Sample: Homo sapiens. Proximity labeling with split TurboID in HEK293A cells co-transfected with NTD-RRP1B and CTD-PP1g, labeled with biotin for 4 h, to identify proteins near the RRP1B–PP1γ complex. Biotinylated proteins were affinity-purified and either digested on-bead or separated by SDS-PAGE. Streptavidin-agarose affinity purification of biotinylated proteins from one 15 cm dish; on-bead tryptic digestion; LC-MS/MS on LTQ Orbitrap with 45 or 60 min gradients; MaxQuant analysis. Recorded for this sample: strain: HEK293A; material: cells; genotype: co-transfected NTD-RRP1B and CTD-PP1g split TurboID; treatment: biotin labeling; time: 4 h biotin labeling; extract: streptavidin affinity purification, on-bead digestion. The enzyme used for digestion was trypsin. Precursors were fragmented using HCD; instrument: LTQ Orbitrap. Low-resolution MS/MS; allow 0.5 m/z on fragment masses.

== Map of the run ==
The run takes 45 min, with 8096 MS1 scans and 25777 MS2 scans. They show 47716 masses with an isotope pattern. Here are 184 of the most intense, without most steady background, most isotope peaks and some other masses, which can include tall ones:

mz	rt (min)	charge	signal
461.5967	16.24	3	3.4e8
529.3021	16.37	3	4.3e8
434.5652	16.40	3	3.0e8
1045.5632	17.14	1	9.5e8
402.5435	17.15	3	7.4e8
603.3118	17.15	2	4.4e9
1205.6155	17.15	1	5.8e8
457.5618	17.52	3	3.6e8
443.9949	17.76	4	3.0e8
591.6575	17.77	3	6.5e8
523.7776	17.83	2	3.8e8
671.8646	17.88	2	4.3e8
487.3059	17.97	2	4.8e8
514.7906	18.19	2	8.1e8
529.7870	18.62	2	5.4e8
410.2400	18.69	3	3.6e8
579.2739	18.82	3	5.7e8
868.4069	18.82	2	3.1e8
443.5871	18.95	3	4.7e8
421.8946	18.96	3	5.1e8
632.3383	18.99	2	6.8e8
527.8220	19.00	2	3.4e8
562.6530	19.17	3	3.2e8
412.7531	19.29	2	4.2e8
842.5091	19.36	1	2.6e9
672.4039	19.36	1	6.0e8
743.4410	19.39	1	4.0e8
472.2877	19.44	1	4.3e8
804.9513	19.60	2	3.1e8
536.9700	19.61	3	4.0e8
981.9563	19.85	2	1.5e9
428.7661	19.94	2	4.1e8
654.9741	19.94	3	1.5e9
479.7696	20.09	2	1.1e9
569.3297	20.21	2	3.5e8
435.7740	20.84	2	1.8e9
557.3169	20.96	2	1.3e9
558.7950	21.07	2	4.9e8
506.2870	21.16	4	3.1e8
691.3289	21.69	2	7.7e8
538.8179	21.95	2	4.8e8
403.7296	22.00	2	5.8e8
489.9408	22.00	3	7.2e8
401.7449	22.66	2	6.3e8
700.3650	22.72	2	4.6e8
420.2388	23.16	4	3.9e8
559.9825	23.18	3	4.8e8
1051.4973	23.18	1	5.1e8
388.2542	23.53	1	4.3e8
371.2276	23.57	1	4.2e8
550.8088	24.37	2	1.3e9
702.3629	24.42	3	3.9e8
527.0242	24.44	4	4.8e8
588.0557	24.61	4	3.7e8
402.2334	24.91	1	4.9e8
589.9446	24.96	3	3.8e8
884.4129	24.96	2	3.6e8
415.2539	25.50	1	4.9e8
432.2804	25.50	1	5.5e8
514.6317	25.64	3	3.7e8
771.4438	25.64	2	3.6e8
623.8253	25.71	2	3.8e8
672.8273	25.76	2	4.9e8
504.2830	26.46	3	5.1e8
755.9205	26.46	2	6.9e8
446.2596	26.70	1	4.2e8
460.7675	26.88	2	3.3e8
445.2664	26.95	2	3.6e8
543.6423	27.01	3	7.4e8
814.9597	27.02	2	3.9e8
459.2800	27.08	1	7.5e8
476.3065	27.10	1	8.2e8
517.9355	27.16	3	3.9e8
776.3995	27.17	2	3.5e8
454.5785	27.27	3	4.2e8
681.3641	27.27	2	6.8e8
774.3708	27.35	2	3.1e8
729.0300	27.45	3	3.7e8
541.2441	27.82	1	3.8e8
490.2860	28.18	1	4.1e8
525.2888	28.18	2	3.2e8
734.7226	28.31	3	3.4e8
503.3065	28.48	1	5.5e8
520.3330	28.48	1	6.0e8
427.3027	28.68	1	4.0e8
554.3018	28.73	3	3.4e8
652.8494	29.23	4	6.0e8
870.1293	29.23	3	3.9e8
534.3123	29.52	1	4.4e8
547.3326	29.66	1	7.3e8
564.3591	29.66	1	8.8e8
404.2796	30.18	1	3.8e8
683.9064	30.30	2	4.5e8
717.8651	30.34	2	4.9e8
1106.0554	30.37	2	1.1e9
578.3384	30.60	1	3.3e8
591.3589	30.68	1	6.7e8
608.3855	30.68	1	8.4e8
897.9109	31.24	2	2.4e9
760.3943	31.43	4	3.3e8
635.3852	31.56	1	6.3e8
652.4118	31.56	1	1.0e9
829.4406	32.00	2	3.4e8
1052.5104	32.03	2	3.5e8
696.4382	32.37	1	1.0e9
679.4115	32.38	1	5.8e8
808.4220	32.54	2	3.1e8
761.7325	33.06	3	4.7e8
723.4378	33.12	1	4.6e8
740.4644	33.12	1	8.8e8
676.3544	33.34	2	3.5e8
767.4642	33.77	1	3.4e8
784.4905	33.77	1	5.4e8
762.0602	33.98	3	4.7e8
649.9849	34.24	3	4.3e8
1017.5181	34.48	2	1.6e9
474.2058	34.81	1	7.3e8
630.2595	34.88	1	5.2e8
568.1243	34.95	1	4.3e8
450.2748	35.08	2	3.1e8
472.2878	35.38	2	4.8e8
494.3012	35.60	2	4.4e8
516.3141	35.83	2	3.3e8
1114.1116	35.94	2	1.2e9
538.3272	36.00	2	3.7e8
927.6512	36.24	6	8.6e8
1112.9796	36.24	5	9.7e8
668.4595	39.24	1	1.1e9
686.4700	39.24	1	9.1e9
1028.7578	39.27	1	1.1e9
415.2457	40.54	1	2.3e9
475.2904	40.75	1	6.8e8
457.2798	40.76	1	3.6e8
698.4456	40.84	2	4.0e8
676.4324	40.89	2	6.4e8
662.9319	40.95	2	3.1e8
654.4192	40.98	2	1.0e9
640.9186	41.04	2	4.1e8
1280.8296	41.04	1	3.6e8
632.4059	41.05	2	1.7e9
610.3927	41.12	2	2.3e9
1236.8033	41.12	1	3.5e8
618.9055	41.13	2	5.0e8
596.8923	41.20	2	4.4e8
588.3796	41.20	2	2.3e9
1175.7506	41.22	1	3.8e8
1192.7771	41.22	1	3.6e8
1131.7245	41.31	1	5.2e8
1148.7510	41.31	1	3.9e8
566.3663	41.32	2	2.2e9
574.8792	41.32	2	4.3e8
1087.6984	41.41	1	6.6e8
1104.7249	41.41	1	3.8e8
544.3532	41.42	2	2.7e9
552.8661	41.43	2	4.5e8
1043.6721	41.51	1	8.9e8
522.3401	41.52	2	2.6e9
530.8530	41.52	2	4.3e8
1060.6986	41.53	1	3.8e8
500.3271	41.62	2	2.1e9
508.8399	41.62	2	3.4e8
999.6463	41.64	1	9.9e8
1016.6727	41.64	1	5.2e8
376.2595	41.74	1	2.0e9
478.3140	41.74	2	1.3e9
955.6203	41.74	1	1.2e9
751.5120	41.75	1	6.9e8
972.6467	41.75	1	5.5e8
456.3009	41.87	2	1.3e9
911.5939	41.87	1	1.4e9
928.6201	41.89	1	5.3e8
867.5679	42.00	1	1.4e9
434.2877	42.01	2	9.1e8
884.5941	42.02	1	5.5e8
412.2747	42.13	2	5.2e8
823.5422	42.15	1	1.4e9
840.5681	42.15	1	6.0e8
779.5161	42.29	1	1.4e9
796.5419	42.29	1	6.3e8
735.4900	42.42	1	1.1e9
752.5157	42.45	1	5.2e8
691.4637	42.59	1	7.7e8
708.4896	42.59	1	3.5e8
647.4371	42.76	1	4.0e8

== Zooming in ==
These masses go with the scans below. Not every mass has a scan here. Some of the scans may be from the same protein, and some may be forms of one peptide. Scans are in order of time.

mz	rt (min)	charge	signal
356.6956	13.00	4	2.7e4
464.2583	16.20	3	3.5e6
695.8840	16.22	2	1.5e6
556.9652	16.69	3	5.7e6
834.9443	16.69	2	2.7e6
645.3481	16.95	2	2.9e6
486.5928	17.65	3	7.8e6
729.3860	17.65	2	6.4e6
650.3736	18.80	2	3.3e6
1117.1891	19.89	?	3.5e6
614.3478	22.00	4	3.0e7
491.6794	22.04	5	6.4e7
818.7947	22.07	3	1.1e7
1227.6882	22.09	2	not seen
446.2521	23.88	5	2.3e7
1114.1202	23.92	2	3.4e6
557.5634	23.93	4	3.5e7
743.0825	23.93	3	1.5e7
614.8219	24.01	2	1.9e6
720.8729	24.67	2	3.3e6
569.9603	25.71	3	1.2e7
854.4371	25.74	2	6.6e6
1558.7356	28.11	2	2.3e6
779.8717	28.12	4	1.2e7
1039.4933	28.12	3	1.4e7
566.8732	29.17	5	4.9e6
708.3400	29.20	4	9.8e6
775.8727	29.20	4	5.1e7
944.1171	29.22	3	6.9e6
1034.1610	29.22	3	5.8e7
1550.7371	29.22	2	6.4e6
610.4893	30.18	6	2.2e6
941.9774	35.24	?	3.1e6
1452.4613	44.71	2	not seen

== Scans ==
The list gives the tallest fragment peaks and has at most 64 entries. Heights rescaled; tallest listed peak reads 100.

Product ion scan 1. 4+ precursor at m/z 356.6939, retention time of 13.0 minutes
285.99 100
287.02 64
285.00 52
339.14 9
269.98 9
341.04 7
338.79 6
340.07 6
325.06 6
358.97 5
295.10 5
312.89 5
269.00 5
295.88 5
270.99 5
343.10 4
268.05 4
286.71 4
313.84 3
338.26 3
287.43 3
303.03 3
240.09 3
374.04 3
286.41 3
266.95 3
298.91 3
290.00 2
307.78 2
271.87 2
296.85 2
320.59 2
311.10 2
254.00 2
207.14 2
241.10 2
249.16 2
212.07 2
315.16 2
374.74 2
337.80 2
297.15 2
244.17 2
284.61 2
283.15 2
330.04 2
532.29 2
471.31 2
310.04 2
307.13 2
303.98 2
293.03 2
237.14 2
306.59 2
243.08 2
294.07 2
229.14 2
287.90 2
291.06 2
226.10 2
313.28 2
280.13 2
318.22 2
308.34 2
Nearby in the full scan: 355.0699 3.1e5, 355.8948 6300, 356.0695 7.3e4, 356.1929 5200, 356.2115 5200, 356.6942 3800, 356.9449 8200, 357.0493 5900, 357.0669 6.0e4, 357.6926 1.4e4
Annotation: -
Assignment: no confident match

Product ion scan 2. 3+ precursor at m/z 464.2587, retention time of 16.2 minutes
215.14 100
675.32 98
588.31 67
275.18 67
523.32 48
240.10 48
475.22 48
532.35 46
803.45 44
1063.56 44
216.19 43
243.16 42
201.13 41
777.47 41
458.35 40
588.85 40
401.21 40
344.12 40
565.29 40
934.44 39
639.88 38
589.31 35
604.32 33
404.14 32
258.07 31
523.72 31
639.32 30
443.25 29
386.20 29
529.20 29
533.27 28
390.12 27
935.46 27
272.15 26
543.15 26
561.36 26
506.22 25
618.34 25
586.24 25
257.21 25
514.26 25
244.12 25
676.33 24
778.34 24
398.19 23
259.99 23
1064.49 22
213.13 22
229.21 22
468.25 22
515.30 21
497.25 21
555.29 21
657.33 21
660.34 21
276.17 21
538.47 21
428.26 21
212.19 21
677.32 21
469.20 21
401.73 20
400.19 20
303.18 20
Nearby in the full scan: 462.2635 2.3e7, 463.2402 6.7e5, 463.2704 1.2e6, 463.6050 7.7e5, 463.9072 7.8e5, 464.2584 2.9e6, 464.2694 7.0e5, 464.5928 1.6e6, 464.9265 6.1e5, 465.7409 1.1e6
Annotation:
275.18,y2
404.14,y3
475.22,y4
604.32,y5
675.32,y6
803.45,y7
934.44,y8
468.25,y8++
1063.56,y9
532.35,y9++
588.85,y10++
639.32,y11++
215.14,b2
588.31,b5
257.21,y2-H2O
386.20,y3-H2O
657.33,y6-H2O
458.35,parent-H2O+++
676.33,y6 isotope
935.46,y8 isotope
1064.49,y9 isotope
Assignment: ITIEMKAEAEKK
Chance of being right: 99%
Competing matches: -
From: DNA topoisomerase 2-alpha (TOP2A, P11388)

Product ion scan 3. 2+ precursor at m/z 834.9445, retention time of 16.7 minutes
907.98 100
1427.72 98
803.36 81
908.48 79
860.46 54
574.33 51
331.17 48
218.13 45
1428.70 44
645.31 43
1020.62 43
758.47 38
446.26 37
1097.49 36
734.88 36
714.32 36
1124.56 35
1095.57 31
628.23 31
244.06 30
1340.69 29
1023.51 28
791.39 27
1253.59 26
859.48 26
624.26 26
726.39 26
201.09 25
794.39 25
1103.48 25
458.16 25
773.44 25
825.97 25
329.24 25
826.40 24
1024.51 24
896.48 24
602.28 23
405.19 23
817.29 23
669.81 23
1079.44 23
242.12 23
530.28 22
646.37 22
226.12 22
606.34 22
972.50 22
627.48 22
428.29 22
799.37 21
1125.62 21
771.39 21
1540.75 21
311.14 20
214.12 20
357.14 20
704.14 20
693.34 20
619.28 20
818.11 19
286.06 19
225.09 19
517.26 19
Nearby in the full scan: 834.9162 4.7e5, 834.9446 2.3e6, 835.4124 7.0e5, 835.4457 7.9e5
Annotation:
218.13,y2
331.17,y3
446.26,y4
574.33,y5
645.31,y6
773.44,y7
860.46,y8
1023.51,y9
1124.56,y10
1253.59,y11
627.48,y11++
1340.69,y12
1427.72,y13
714.32,y13++
1540.75,y14
771.39,y14++
242.12,b2
329.24,b3
405.19,b7++
896.48,b8
1024.51,b9
1095.57,b10
669.81,b12++
726.39,b13++
201.09,y2-NH3
428.29,y4-H2O
225.09,b2-NH3
311.14,b3-H2O
628.23,b6-H2O
791.39,b7-H2O
214.12,a2
517.26,a5
825.97,parent-H2O++
1125.62,y10 isotope
1428.70,y13 isotope
Assignment: KLSSETYSQAKDLAK
Chance of being right: 99%
Competing matches: -
From: RNA cytosine C(5)-methyltransferase NSUN2 (NSUN2, Q08J23)

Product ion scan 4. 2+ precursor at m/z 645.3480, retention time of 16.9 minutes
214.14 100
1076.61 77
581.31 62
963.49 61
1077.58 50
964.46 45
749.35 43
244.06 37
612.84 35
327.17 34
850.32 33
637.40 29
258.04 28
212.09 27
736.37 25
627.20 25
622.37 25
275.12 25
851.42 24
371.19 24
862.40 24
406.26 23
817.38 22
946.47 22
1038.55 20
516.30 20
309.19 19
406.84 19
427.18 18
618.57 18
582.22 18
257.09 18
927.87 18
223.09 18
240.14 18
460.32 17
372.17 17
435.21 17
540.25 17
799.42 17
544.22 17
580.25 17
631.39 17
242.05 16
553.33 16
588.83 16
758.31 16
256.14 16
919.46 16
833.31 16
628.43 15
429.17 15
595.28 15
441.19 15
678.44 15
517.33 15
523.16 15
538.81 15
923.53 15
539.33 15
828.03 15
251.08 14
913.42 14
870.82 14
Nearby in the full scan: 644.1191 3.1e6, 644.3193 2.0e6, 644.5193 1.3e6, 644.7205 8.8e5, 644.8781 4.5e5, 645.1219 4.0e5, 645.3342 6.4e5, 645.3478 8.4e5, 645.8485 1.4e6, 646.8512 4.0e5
Annotation:
406.26,y3
622.37,y5
736.37,y6
850.32,y7
963.49,y8
1076.61,y9
538.81,y9++
214.14,b2
327.17,b3
946.47,y8-NH3
309.19,b3-H2O
964.46,y8 isotope
1077.58,y9 isotope
Assignment: NVLLNNSEKMK
Chance of being right: 99%
Competing matches: -
From: RNA cytosine C(5)-methyltransferase NSUN2 (NSUN2, Q08J23)

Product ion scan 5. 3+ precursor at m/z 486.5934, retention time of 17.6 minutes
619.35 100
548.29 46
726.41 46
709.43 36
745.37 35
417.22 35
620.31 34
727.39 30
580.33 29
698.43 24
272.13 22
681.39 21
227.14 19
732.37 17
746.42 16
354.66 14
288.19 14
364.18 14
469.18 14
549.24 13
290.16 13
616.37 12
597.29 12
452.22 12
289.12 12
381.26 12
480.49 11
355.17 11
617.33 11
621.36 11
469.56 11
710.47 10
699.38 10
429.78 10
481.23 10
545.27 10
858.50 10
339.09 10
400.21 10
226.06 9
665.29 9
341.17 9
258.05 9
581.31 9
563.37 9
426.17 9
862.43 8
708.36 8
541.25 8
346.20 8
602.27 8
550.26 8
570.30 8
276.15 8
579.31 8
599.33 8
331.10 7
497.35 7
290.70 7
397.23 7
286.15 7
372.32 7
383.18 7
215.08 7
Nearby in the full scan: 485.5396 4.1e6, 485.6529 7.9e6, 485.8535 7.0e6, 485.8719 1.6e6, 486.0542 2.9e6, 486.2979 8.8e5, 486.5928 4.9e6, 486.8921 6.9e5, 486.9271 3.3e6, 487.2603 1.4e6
Annotation:
289.12,y2
417.22,y3
548.29,y4
619.35,y5
732.37,y6
665.29,y11++
597.29,b5
726.41,b6
364.18,b6++
272.13,y2-NH3
602.27,y5-NH3
381.26,b3-NH3
452.22,b4-NH3
579.31,b5-H2O
580.33,b5-NH3
708.36,b6-H2O
549.24,y4 isotope
581.31,b5-NH3 isotope
620.31,y5 isotope
Assignment: QLRAQEIAMQNR
Chance of being right: 99%
Competing matches: -
From: Methylcrotonoyl-CoA carboxylase beta chain, mitochondrial (MCCC2, Q9HCC0)

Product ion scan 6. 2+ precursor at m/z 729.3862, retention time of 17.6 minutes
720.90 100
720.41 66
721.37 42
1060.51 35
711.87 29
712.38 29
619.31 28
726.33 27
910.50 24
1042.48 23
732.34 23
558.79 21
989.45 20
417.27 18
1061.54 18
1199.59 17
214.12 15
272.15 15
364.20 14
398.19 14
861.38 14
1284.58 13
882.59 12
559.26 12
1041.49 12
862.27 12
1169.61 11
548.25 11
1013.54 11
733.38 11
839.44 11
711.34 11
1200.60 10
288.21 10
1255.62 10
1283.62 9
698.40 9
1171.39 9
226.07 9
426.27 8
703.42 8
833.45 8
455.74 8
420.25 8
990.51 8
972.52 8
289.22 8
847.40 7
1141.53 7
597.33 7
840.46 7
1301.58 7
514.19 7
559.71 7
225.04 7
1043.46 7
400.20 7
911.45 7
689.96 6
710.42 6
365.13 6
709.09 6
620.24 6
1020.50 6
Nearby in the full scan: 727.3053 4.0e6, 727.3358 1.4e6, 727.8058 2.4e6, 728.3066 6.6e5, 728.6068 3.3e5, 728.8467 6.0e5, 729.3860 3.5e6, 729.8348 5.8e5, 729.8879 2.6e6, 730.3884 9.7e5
The same neutral mass as scan 5, in a different charge state and at about the same time. Shared peaks include that scan's b5, b6, y3, y4, y5 and y6.
Annotation:
417.27,y3
548.25,y4
619.31,y5
732.34,y6
861.38,y7
989.45,y8
1060.51,y9
398.19,b3
597.33,b5
726.33,b6
839.44,b7
420.25,b7++
910.50,b8
455.74,b8++
1041.49,b9
1169.61,b10
1283.62,b11
272.15,y2-NH3
400.20,y3-NH3
972.52,y8-NH3
1042.48,y9-H2O
1199.59,y10-NH3
225.04,b2-NH3
214.12,a2
698.40,a6
1013.54,a9
1141.53,a10
1255.62,a11
720.41,parent-H2O++
620.24,y5 isotope
733.38,y6 isotope
840.46,b7 isotope
911.45,b8 isotope
990.51,y8 isotope
1061.54,y9 isotope
1200.60,y10-NH3 isotope
Assignment: QLRAQEIAMQNR
Chance of being right: 99%
Competing matches: -
From: Methylcrotonoyl-CoA carboxylase beta chain, mitochondrial (MCCC2, Q9HCC0)

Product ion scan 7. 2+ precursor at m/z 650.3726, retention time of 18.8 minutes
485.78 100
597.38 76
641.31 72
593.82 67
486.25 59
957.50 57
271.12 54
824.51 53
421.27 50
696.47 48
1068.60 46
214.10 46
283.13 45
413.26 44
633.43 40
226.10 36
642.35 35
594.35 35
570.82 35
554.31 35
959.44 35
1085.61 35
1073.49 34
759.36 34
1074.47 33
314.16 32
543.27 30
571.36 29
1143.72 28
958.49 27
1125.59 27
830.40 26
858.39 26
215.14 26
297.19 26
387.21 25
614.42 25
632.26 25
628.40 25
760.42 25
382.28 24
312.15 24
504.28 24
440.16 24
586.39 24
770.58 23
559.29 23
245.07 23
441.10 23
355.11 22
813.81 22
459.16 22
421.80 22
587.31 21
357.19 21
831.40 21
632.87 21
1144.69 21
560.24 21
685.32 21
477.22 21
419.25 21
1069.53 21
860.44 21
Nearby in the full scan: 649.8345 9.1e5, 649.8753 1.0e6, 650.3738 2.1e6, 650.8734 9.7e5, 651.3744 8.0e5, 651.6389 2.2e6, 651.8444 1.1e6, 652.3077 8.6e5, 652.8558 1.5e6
Annotation:
614.42,y5
357.19,y6++
421.27,y7++
485.78,y8++
1085.61,y9
593.82,y10++
459.16,b4
1125.59,b10
312.15,b3-H2O
543.27,y4 or y9++
641.31,parent-H2O++
Assignment: LTDEQVALVRR
Chance of being right: 99%
Competing matches: -
From: Ribosome biogenesis protein BOP1 (BOP1, Q14137)

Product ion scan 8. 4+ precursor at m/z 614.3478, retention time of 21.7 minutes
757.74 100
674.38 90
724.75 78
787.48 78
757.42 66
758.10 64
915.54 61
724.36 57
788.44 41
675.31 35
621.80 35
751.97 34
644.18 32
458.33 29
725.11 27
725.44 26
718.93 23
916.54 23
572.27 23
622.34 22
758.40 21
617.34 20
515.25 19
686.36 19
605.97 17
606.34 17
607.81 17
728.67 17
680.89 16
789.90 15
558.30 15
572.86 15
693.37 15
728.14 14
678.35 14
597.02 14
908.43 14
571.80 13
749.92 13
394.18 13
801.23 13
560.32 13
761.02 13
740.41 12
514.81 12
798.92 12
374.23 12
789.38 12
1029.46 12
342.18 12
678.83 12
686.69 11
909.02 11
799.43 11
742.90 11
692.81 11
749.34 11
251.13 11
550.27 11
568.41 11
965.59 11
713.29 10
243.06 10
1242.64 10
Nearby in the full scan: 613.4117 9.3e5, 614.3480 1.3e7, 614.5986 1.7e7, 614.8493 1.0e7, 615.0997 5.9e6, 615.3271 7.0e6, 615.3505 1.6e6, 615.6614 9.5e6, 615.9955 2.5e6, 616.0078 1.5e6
Annotation:
374.23,y3
560.32,y5
617.34,y6
674.38,y7
787.48,y8
915.54,y9
458.33,y9++
514.81,y10++
908.43,y16++
606.34,y16+++
644.18,y17+++
1029.46,y18++
686.69,y18+++
724.75,y19+++
757.74,y20+++
622.34,b6-NH3
675.31,y7 isotope
788.44,y8 isotope
916.54,y9 isotope
Assignment: ALVNQLHERVEHIKLGGGEKAR
Chance of being right: 99%
Competing matches: -
From: Methylcrotonoyl-CoA carboxylase beta chain, mitochondrial (MCCC2, Q9HCC0)

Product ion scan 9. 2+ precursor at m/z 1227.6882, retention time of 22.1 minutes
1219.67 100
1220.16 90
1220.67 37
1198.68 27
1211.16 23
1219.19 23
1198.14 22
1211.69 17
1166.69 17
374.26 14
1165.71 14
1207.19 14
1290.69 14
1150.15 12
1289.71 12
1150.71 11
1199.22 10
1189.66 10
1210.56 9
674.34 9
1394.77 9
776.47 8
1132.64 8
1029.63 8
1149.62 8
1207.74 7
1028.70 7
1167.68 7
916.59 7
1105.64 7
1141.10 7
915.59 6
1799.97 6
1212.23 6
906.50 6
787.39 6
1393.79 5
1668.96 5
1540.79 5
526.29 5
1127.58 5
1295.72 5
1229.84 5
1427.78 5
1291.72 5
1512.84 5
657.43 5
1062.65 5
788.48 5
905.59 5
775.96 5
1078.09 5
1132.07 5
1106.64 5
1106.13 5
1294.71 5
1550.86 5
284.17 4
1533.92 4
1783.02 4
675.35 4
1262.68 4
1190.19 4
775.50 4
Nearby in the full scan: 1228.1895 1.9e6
Same neutral mass as scan 8, at another charge and at about the same time. The peaks in common include scan 8's y3, y7, y8 and y9.
Annotation:
374.26,y3
674.34,y7
787.39,y8
915.59,y9
1028.70,y10
1165.71,y11
1294.71,y12
1393.79,y13
775.50,y14++
284.17,b3
526.29,b5
776.47,b7
905.59,b8
1289.71,b11
657.43,y7-NH3
1132.64,a10
1219.67,parent-NH3++
675.35,y7 isotope
Assignment: ALVNQLHERVEHIKLGGGEKAR
Chance of being right: 99%
Competing matches: -
From: Methylcrotonoyl-CoA carboxylase beta chain, mitochondrial (MCCC2, Q9HCC0)

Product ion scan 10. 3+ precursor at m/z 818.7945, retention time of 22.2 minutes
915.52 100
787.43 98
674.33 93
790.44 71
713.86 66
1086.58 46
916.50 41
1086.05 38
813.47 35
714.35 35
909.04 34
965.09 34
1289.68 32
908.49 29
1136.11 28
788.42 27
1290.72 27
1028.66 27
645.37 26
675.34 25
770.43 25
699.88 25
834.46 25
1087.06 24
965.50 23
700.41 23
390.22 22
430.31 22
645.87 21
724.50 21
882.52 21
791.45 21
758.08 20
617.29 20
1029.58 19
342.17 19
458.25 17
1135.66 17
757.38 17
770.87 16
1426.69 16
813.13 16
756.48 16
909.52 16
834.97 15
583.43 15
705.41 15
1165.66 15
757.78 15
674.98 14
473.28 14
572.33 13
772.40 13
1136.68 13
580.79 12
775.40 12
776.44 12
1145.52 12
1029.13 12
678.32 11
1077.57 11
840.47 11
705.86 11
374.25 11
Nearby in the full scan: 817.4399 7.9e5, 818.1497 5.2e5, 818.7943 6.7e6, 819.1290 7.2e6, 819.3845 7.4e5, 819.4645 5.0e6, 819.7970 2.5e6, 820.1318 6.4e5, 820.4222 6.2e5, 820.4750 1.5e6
The same neutral mass as scan 9, in a different charge state and at about the same time. Shared peaks include that scan's b11, y3, y7, y8, y9, y10, y11 and y14++.
Annotation:
374.25,y3
617.29,y6
674.33,y7
787.43,y8
915.52,y9
458.25,y9++
1028.66,y10
1165.66,y11
583.43,y11++
775.40,y14++
840.47,y15++
908.49,y16++
965.09,y17++
1029.13,y18++
1086.58,y19++
1136.11,y20++
580.79,b10++
1289.68,b11
645.37,b11++
1426.69,b12
713.86,b12++
770.87,b13++
834.46,b14++
788.42,y8 isotope
916.50,y9 isotope
1290.72,b11 isotope
Assignment: ALVNQLHERVEHIKLGGGEKAR
Chance of being right: 99%
Competing matches: -
From: Methylcrotonoyl-CoA carboxylase beta chain, mitochondrial (MCCC2, Q9HCC0)

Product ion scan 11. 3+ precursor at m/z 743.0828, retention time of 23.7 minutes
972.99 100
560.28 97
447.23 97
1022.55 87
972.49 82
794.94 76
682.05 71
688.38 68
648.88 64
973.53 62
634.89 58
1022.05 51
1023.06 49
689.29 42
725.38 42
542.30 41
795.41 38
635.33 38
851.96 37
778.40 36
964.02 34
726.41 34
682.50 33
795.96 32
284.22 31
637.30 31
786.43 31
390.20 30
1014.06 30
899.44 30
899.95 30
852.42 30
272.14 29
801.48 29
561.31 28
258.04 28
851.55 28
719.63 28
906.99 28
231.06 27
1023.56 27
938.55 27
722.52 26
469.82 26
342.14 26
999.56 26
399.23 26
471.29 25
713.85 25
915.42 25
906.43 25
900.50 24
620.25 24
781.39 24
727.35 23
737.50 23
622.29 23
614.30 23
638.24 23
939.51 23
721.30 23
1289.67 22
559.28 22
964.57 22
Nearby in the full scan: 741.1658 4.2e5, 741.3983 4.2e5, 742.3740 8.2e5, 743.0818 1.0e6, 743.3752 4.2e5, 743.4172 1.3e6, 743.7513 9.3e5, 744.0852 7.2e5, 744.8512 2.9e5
Compared with scan 10, this peptide measures about 227.14 Da lighter. Shared peaks include scan 10's b11 and b12++. Shifted by that mass: scan 10's y6 to 390.20 (y4 here), y7 to 447.23 (y5 here), y8 to 560.28 (y6 here), y9 to 688.38 (y7 here), y10 to 801.48 (y8 here).
Annotation:
390.20,y4
447.23,y5
560.28,y6
688.38,y7
801.48,y8
938.55,y9
469.82,y9++
794.94,y14++
851.96,y15++
915.42,y16++
972.99,y17++
648.88,y17+++
1022.55,y18++
682.05,y18+++
719.63,y19+++
284.22,b3
1289.67,b11
713.85,b12++
258.04,y2-H2O
622.29,b6-NH3
561.31,y6 isotope
Assignment: ALVNQLHERVEHIKLGGGEK
Chance of being right: 99%
Competing matches: -
From: Methylcrotonoyl-CoA carboxylase beta chain, mitochondrial (MCCC2, Q9HCC0)

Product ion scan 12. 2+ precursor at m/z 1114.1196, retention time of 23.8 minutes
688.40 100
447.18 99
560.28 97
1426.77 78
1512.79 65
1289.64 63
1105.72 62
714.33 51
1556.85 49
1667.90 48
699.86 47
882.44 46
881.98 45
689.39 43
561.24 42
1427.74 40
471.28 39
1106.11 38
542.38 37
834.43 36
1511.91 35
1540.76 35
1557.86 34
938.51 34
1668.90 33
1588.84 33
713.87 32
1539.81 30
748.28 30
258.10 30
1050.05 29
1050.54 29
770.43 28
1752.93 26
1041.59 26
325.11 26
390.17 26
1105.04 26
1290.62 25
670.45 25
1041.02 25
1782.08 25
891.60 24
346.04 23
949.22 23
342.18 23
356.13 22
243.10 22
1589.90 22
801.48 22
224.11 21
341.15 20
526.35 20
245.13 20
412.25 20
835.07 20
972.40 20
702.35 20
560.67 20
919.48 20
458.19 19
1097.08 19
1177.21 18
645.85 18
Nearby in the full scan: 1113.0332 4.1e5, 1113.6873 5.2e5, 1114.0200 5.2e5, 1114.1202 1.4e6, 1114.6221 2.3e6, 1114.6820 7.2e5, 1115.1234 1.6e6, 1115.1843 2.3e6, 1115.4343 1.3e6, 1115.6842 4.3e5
The same neutral mass as scan 11, at another charge and at about the same time. Recurring here: that scan's b11, b12++, y4, y5, y6, y7, y8 and y9.
Annotation:
390.17,y4
447.18,y5
560.28,y6
688.40,y7
801.48,y8
938.51,y9
1588.84,y14
972.40,y17++
526.35,b5
1289.64,b11
1426.77,b12
713.87,b12++
1539.81,b13
770.43,b13++
1667.90,b14
834.43,b14++
919.48,b16++
1041.02,b19++
258.10,y2-H2O
670.45,y7-H2O
1050.54,y10-NH3
1105.04,parent-H2O++
689.39,y7 isotope
1290.62,b11 isotope
1427.74,b12 isotope
1540.76,b13 isotope
1589.90,y14 isotope
1668.90,b14 isotope
Assignment: ALVNQLHERVEHIKLGGGEK
Chance of being right: 99%
Competing matches: -
From: Methylcrotonoyl-CoA carboxylase beta chain, mitochondrial (MCCC2, Q9HCC0)

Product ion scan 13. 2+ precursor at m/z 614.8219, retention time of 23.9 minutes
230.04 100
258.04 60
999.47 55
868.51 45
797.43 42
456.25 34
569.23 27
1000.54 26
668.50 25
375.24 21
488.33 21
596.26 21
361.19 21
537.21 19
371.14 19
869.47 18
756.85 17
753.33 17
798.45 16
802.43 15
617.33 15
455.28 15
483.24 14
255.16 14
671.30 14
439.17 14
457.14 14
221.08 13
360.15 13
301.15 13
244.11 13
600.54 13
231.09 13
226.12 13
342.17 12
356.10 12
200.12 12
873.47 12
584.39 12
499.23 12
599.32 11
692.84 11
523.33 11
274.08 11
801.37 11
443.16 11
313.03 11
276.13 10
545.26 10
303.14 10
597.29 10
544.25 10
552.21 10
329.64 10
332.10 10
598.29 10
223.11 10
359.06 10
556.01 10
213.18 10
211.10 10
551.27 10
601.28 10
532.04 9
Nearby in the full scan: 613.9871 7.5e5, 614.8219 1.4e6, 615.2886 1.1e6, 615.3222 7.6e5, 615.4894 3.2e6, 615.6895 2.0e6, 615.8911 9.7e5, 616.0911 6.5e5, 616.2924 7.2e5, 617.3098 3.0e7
Annotation:
359.06,y3
456.25,y4
569.23,y5
668.50,y6
797.43,y7
868.51,y8
999.47,y9
230.04,b2
361.19,b3
255.16,y2-NH3
342.17,y3-NH3
439.17,y4-NH3
551.27,y5-H2O
457.14,y4 isotope
798.45,y7 isotope
869.47,y8 isotope
1000.54,y9 isotope
Assignment: TQMAEVLPSPR
Chance of being right: 98%
Competing matches: -
From: DNA topoisomerase 2-alpha (TOP2A, P11388)

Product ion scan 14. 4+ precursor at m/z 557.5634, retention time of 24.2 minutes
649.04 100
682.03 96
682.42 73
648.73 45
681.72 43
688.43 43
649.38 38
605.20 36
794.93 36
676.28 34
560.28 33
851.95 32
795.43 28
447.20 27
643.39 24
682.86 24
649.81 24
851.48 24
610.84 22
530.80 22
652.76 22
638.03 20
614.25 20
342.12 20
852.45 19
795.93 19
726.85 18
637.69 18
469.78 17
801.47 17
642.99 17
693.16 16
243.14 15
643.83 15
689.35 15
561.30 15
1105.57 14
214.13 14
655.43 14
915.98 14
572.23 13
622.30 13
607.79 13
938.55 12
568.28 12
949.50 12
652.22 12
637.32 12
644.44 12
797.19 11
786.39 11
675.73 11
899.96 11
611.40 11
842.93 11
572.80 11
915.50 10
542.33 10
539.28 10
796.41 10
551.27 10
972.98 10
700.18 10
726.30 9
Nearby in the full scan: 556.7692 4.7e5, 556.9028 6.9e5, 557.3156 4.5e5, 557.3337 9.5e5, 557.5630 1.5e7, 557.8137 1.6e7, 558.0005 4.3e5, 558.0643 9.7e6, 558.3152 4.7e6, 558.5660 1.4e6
The same neutral mass as scan 12, at another charge and at about the same time. The peaks in common include scan 12's y5, y6, y7, y8 and y9.
Annotation:
447.20,y5
560.28,y6
688.43,y7
801.47,y8
938.55,y9
469.78,y9++
726.85,y13++
794.93,y14++
851.95,y15++
915.98,y16++
610.84,y16+++
972.98,y17++
649.04,y17+++
682.03,y18+++
542.33,y6-H2O
622.30,b6-NH3
561.30,y6 isotope
689.35,y7 isotope
Assignment: ALVNQLHERVEHIKLGGGEK
Chance of being right: 99%
Competing matches: -
From: Methylcrotonoyl-CoA carboxylase beta chain, mitochondrial (MCCC2, Q9HCC0)

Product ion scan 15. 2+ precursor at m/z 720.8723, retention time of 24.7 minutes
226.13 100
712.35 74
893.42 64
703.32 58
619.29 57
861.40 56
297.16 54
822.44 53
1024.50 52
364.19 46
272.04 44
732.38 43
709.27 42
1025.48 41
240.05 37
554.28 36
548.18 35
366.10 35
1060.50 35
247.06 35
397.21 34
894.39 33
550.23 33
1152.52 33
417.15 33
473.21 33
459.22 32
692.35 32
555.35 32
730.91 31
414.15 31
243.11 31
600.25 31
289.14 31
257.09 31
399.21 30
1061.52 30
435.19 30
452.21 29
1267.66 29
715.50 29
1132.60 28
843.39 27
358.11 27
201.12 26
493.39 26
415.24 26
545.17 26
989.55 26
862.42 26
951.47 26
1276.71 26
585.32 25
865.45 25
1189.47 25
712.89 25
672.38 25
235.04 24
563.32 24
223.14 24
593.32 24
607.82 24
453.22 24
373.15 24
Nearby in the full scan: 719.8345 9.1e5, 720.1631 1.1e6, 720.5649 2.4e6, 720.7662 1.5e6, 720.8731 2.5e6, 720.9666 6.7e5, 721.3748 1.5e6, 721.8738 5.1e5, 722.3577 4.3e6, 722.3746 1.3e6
Compared with scan 6, this peptide measures about 17.03 Da lighter. The peaks in common include that scan's y3, y4, y5, y6, y7, y8 and y9. Shifted by that mass: scan 6's b6 to 709.27, b7 to 822.44, b8 to 893.42, b9 to 1024.50, b10 to 1152.52.
Annotation:
289.14,y2
417.15,y3
548.18,y4
619.29,y5
732.38,y6
861.40,y7
989.55,y8
1060.50,y9
452.21,b4
709.27,b6
822.44,b7
893.42,b8
1024.50,b9
1152.52,b10
399.21,y3-H2O
843.39,y7-H2O
364.19,b3-NH3
435.19,b4-NH3
563.32,b5-NH3
865.45,a8
862.42,y7 isotope
894.39,b8 isotope
1025.48,b9 isotope
1061.52,y9 isotope
Assignment: [-17.0265]-QLRAQEIAMQNR
Chance of being right: 99%
Competing matches: -
From: Methylcrotonoyl-CoA carboxylase beta chain, mitochondrial (MCCC2, Q9HCC0)

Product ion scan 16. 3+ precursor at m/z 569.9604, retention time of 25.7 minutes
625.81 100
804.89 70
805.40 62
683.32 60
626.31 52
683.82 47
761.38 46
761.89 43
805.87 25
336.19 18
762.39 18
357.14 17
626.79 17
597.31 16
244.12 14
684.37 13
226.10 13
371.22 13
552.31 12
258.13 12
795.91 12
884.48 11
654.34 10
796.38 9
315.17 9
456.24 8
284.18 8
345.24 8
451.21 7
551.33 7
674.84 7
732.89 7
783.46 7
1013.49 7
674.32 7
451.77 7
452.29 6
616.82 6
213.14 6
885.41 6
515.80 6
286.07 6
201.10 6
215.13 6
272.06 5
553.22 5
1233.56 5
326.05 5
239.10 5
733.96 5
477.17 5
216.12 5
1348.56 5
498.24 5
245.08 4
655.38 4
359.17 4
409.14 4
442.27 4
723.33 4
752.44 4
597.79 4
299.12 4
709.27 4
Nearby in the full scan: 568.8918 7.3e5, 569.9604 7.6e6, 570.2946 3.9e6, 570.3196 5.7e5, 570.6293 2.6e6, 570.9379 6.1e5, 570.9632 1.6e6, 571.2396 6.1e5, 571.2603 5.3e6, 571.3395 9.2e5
Annotation:
345.24,y3
336.19,y6++
451.21,y8++
515.80,y9++
625.81,y11++
683.32,y12++
732.89,y13++
761.38,y14++
804.89,y15++
244.12,b3
258.13,b6++
654.34,y6-NH3
783.46,y7-NH3
884.48,y8-NH3
1013.49,y9-NH3
795.91,y15-H2O++
226.10,b3-H2O
315.17,a4
597.31,y10++ or y5-NH3
655.38,y6-NH3 isotope
885.41,y8-NH3 isotope
Assignment: VSGVDGYETEGIRGLR
Chance of being right: 99%
Competing matches: -
From: DNA replication licensing factor MCM6 (MCM6, Q14566)

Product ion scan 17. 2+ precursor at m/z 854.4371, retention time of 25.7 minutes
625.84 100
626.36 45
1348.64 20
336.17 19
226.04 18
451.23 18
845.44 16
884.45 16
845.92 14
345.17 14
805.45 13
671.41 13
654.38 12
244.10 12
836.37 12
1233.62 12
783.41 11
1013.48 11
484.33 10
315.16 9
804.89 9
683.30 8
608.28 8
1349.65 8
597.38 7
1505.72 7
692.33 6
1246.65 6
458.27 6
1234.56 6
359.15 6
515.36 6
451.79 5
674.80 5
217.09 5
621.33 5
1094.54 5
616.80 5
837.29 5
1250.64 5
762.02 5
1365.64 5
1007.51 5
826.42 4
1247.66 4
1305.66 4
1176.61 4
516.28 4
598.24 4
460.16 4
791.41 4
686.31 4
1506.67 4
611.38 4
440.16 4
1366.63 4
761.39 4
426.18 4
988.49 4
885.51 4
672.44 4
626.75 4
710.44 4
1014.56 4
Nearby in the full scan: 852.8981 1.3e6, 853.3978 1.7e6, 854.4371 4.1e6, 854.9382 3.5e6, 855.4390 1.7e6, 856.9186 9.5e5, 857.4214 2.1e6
The same neutral mass as scan 16, at another charge and at about the same time. Recurring here: scan 16's b3, y3, y8++, y11++, y12++, y14++ and y15++.
Annotation:
345.17,y3
671.41,y6
451.23,y8++
1250.64,y11
625.84,y11++
1365.64,y12
683.30,y12++
761.39,y14++
804.89,y15++
244.10,b3
458.27,b5
515.36,b6
1094.54,b11
484.33,y4-NH3
654.38,y6-NH3
783.41,y7-NH3
884.45,y8-NH3
1013.48,y9-NH3
1176.61,y10-NH3
1233.62,y11-NH3
1348.64,y12-NH3
226.04,b3-H2O
440.16,b5-H2O
315.16,a4
1505.72,a15
845.44,parent-H2O++
672.44,y6 isotope
885.51,y8-NH3 isotope
1014.56,y9-NH3 isotope
1234.56,y11-NH3 isotope
1349.65,y12-NH3 isotope
1366.63,y12 isotope
Assignment: VSGVDGYETEGIRGLR
Chance of being right: 99%
Competing matches: -
From: DNA replication licensing factor MCM6 (MCM6, Q14566)

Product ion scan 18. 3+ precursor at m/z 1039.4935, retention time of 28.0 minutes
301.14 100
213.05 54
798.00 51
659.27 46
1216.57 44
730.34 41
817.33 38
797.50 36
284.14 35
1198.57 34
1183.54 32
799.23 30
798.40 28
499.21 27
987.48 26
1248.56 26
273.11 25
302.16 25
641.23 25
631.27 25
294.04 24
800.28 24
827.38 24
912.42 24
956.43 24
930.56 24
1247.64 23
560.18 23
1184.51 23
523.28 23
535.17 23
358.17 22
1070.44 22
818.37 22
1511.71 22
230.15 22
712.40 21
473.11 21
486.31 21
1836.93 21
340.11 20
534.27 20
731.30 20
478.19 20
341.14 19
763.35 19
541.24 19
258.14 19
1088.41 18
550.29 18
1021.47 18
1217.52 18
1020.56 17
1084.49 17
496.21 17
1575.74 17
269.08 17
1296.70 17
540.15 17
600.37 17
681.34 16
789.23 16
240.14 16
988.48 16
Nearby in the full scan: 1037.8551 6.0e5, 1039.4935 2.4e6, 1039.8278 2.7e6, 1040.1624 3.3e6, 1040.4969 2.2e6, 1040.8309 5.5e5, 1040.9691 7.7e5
Annotation:
294.04,y2
550.29,y4
827.38,y6
956.43,y7
1084.49,y8
1247.64,y9
1575.74,y13
301.14,b2
358.17,b3
473.11,b4
560.18,b5
659.27,b6
730.34,b7
817.33,b8
930.56,b9
987.48,b10
1088.41,b11
1216.57,b12
340.11,b3-H2O
641.23,b6-H2O
712.40,b7-H2O
912.42,b9-H2O
1070.44,b11-H2O
1198.57,b12-H2O
273.11,a2
631.27,a6
731.30,b7 isotope
818.37,b8 isotope
988.48,b10 isotope
1217.52,b12 isotope
Assignment: YHGDSVASLGTQPDLGSALYQENYKQM[+15.9949]K
Chance of being right: 99%
Competing matches: -
From: Methylcrotonoyl-CoA carboxylase beta chain, mitochondrial (MCCC2, Q9HCC0)

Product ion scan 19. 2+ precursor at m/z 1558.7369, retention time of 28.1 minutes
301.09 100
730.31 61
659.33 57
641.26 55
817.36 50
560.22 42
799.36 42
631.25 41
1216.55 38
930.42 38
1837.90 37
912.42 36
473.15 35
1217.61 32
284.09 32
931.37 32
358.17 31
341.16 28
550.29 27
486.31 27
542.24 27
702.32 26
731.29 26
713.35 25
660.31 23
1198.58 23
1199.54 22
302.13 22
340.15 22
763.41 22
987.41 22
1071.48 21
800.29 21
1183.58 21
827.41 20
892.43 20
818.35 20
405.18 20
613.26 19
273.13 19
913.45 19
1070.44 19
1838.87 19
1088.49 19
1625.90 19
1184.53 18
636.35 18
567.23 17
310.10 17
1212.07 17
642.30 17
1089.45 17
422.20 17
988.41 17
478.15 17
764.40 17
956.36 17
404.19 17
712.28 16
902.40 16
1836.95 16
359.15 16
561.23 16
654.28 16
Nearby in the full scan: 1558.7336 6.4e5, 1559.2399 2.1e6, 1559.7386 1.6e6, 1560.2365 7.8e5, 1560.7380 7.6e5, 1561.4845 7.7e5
Same neutral mass as scan 18, in a different charge state and at about the same time. Shared peaks include that scan's b8, b9, b10, b11, b12, y4, y6 and y7.
Annotation:
422.20,y3
550.29,y4
713.35,y5
827.41,y6
956.36,y7
301.09,b2
358.17,b3
473.15,b4
560.22,b5
659.33,b6
730.31,b7
817.36,b8
930.42,b9
987.41,b10
1088.49,b11
1216.55,b12
404.19,y3-H2O
405.18,y3-NH3
340.15,b3-H2O
341.16,b3-NH3
542.24,b5-H2O
641.26,b6-H2O
712.28,b7-H2O
799.36,b8-H2O
912.42,b9-H2O
1070.44,b11-H2O
1071.48,b11-NH3
1198.58,b12-H2O
273.13,a2
631.25,a6
702.32,a7
902.40,a9 or y15++
561.23,b5 isotope
642.30,b6-H2O isotope
660.31,b6 isotope
731.29,b7 isotope
800.29,b8-H2O isotope
818.35,b8 isotope
913.45,b9-H2O isotope
988.41,b10 isotope
1217.61,b12 isotope
Assignment: YHGDSVASLGTQPDLGSALYQENYKQM[+15.9949]K
Chance of being right: 99%
Competing matches: -
From: Methylcrotonoyl-CoA carboxylase beta chain, mitochondrial (MCCC2, Q9HCC0)

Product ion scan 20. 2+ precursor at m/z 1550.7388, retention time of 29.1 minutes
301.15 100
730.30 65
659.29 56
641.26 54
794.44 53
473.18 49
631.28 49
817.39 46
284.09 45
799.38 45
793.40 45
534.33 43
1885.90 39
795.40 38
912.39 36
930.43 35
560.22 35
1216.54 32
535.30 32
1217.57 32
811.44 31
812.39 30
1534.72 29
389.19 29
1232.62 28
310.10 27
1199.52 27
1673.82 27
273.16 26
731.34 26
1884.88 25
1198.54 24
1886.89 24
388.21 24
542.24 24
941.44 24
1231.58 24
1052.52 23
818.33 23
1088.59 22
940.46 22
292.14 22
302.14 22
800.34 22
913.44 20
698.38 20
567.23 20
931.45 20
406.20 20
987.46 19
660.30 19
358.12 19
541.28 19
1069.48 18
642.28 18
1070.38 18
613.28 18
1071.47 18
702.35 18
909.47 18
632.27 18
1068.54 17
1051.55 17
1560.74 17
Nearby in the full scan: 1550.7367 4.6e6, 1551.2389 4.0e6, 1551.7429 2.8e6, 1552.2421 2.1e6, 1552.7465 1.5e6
Against scan 18, the neutral mass is about 16.00 Da lighter. Shared peaks include that scan's b5, b6, b7, b8, b9, b10, b11 and b12. Shifted by that mass: that scan's y4 to 534.33, y6 to 811.44, y7 to 940.46, y8 to 1068.54, y9 to 1231.58.
Annotation:
406.20,y3
534.33,y4
811.44,y6
940.46,y7
1068.54,y8
1231.58,y9
1884.88,y16
301.15,b2
358.12,b3
473.18,b4
560.22,b5
659.29,b6
730.30,b7
817.39,b8
930.43,b9
987.46,b10
1088.59,b11
1216.54,b12
388.21,y3-H2O
389.19,y3-NH3
793.40,y6-H2O
794.44,y6-NH3
1051.55,y8-NH3
542.24,b5-H2O
641.26,b6-H2O
799.38,b8-H2O
912.39,b9-H2O
1198.54,b12-H2O
1199.52,b12-NH3
273.16,a2
631.28,a6
702.35,a7
642.28,b6-H2O isotope
660.30,b6 isotope
731.34,b7 isotope
800.34,b8-H2O isotope
818.33,b8 isotope
913.44,b9-H2O isotope
931.45,b9 isotope
Assignment: YHGDSVASLGTQPDLGSALYQENYKQMK
Chance of being right: 99%
Competing matches: -
From: Methylcrotonoyl-CoA carboxylase beta chain, mitochondrial (MCCC2, Q9HCC0)

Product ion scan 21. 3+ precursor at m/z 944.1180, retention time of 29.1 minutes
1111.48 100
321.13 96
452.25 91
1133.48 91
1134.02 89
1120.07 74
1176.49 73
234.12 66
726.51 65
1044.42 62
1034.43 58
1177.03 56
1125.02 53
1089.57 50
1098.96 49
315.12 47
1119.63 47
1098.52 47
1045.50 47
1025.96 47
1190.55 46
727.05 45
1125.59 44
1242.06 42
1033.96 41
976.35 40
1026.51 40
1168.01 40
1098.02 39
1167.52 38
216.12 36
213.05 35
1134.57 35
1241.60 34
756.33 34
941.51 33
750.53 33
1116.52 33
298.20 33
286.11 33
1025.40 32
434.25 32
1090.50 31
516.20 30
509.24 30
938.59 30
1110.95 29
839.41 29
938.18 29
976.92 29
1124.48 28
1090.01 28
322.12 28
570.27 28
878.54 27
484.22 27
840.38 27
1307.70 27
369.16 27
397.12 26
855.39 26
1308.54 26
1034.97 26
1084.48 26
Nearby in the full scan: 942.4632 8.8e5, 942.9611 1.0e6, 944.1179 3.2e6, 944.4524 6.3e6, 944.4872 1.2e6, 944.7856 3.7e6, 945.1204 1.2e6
Annotation:
234.12,y2
321.13,y3
452.25,y4
878.54,y8
839.41,y21+++
315.12,b3
1044.42,b9
976.92,b16++
1034.43,b17++
1098.02,b18++
1133.48,b19++
1190.55,b20++
397.12,b4-NH3
1124.48,b19-H2O++
756.33,b19+++ or b7-NH3
938.18,parent-H2O+++
1045.50,b9 isotope
Assignment: QADVFPDRDHFGRTFYNQAIMSSK
Chance of being right: 90%
Competing matches: -
From: Methylcrotonoyl-CoA carboxylase beta chain, mitochondrial (MCCC2, Q9HCC0)

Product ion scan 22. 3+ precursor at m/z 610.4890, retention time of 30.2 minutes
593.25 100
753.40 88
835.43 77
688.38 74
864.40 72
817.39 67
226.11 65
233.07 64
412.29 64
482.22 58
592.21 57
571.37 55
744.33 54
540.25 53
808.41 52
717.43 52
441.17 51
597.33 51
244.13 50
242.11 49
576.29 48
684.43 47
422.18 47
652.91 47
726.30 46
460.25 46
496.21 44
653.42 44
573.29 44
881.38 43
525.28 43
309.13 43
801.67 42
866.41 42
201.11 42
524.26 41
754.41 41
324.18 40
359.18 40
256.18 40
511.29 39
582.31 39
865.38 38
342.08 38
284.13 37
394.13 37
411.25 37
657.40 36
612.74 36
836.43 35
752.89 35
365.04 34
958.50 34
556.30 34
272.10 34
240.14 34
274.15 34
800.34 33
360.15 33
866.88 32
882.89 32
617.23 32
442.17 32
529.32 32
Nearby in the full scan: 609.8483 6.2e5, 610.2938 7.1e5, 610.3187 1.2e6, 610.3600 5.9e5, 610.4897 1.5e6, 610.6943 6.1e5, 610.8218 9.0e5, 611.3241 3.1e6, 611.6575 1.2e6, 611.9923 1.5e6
Annotation: -
Assignment: unknown

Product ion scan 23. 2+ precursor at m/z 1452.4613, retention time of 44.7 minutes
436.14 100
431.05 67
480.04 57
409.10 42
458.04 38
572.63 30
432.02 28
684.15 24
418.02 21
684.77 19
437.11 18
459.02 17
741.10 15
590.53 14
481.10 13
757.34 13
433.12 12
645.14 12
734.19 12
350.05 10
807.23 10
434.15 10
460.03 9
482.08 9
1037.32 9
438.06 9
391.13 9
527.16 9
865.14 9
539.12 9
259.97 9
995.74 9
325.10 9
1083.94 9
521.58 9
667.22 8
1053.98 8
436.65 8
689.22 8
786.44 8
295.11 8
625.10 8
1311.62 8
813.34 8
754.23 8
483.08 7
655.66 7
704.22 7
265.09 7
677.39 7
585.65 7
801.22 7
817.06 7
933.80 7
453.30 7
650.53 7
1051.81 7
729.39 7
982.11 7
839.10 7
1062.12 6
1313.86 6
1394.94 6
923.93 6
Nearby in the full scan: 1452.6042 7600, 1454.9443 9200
Annotation: -
Assignment: no confident match

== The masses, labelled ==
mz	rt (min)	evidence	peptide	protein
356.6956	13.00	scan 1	unknown	-
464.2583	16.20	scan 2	ITIEMKAEAEKK	TOP2A
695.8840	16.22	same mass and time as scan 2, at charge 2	ITIEMKAEAEKK	TOP2A
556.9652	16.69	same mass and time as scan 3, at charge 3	KLSSETYSQAKDLAK	NSUN2
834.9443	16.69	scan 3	KLSSETYSQAKDLAK	NSUN2
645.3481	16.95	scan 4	NVLLNNSEKMK	NSUN2
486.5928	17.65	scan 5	QLRAQEIAMQNR	MCCC2
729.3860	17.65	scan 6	QLRAQEIAMQNR	MCCC2
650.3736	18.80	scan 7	LTDEQVALVRR	BOP1
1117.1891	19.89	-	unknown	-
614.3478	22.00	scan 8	ALVNQLHERVEHIKLGGGEKAR	MCCC2
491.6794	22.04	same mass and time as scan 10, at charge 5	ALVNQLHERVEHIKLGGGEKAR	MCCC2
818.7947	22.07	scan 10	ALVNQLHERVEHIKLGGGEKAR	MCCC2
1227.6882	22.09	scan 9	ALVNQLHERVEHIKLGGGEKAR	MCCC2
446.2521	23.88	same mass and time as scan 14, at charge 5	ALVNQLHERVEHIKLGGGEK	MCCC2
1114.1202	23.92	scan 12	ALVNQLHERVEHIKLGGGEK	MCCC2
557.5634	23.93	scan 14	ALVNQLHERVEHIKLGGGEK	MCCC2
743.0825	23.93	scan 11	ALVNQLHERVEHIKLGGGEK	MCCC2
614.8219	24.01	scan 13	TQMAEVLPSPR	TOP2A
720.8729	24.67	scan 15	[-17.0265]-QLRAQEIAMQNR	MCCC2
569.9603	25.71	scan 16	VSGVDGYETEGIRGLR	MCM6
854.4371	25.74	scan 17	VSGVDGYETEGIRGLR	MCM6
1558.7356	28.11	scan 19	YHGDSVASLGTQPDLGSALYQENYKQM[+15.9949]K	MCCC2
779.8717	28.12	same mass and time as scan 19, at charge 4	YHGDSVASLGTQPDLGSALYQENYKQM[+15.9949]K	MCCC2
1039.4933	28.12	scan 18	YHGDSVASLGTQPDLGSALYQENYKQM[+15.9949]K	MCCC2
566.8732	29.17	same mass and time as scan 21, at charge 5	QADVFPDRDHFGRTFYNQAIMSSK	MCCC2
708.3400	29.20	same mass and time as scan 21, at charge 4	QADVFPDRDHFGRTFYNQAIMSSK	MCCC2
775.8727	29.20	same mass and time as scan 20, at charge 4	YHGDSVASLGTQPDLGSALYQENYKQMK	MCCC2
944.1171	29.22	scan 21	QADVFPDRDHFGRTFYNQAIMSSK	MCCC2
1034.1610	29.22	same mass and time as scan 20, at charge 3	YHGDSVASLGTQPDLGSALYQENYKQMK	MCCC2
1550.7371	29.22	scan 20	YHGDSVASLGTQPDLGSALYQENYKQMK	MCCC2
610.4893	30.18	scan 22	unknown	-
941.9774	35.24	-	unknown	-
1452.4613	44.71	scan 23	unknown	-

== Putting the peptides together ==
- Scans 2 and 13: 2 peptides of DNA topoisomerase 2-alpha (TOP2A, P11388). These scans cover residues 1205-1215 and 1223-1234 of its 1531 residues.
- Scans 3 and 4: 2 peptides of RNA cytosine C(5)-methyltransferase NSUN2 (NSUN2, Q08J23). These scans cover residues 569-579 and 640-654 of its 767 residues.
- Scans 5, 6, 8, 9, 10, 11, 12, 14, 15, 18, 19, 20 and 21: 5 peptides of Methylcrotonoyl-CoA carboxylase beta chain, mitochondrial (MCCC2, Q9HCC0). These scans cover residues 23-72, 153-164 and 181-204 of its 563 residues.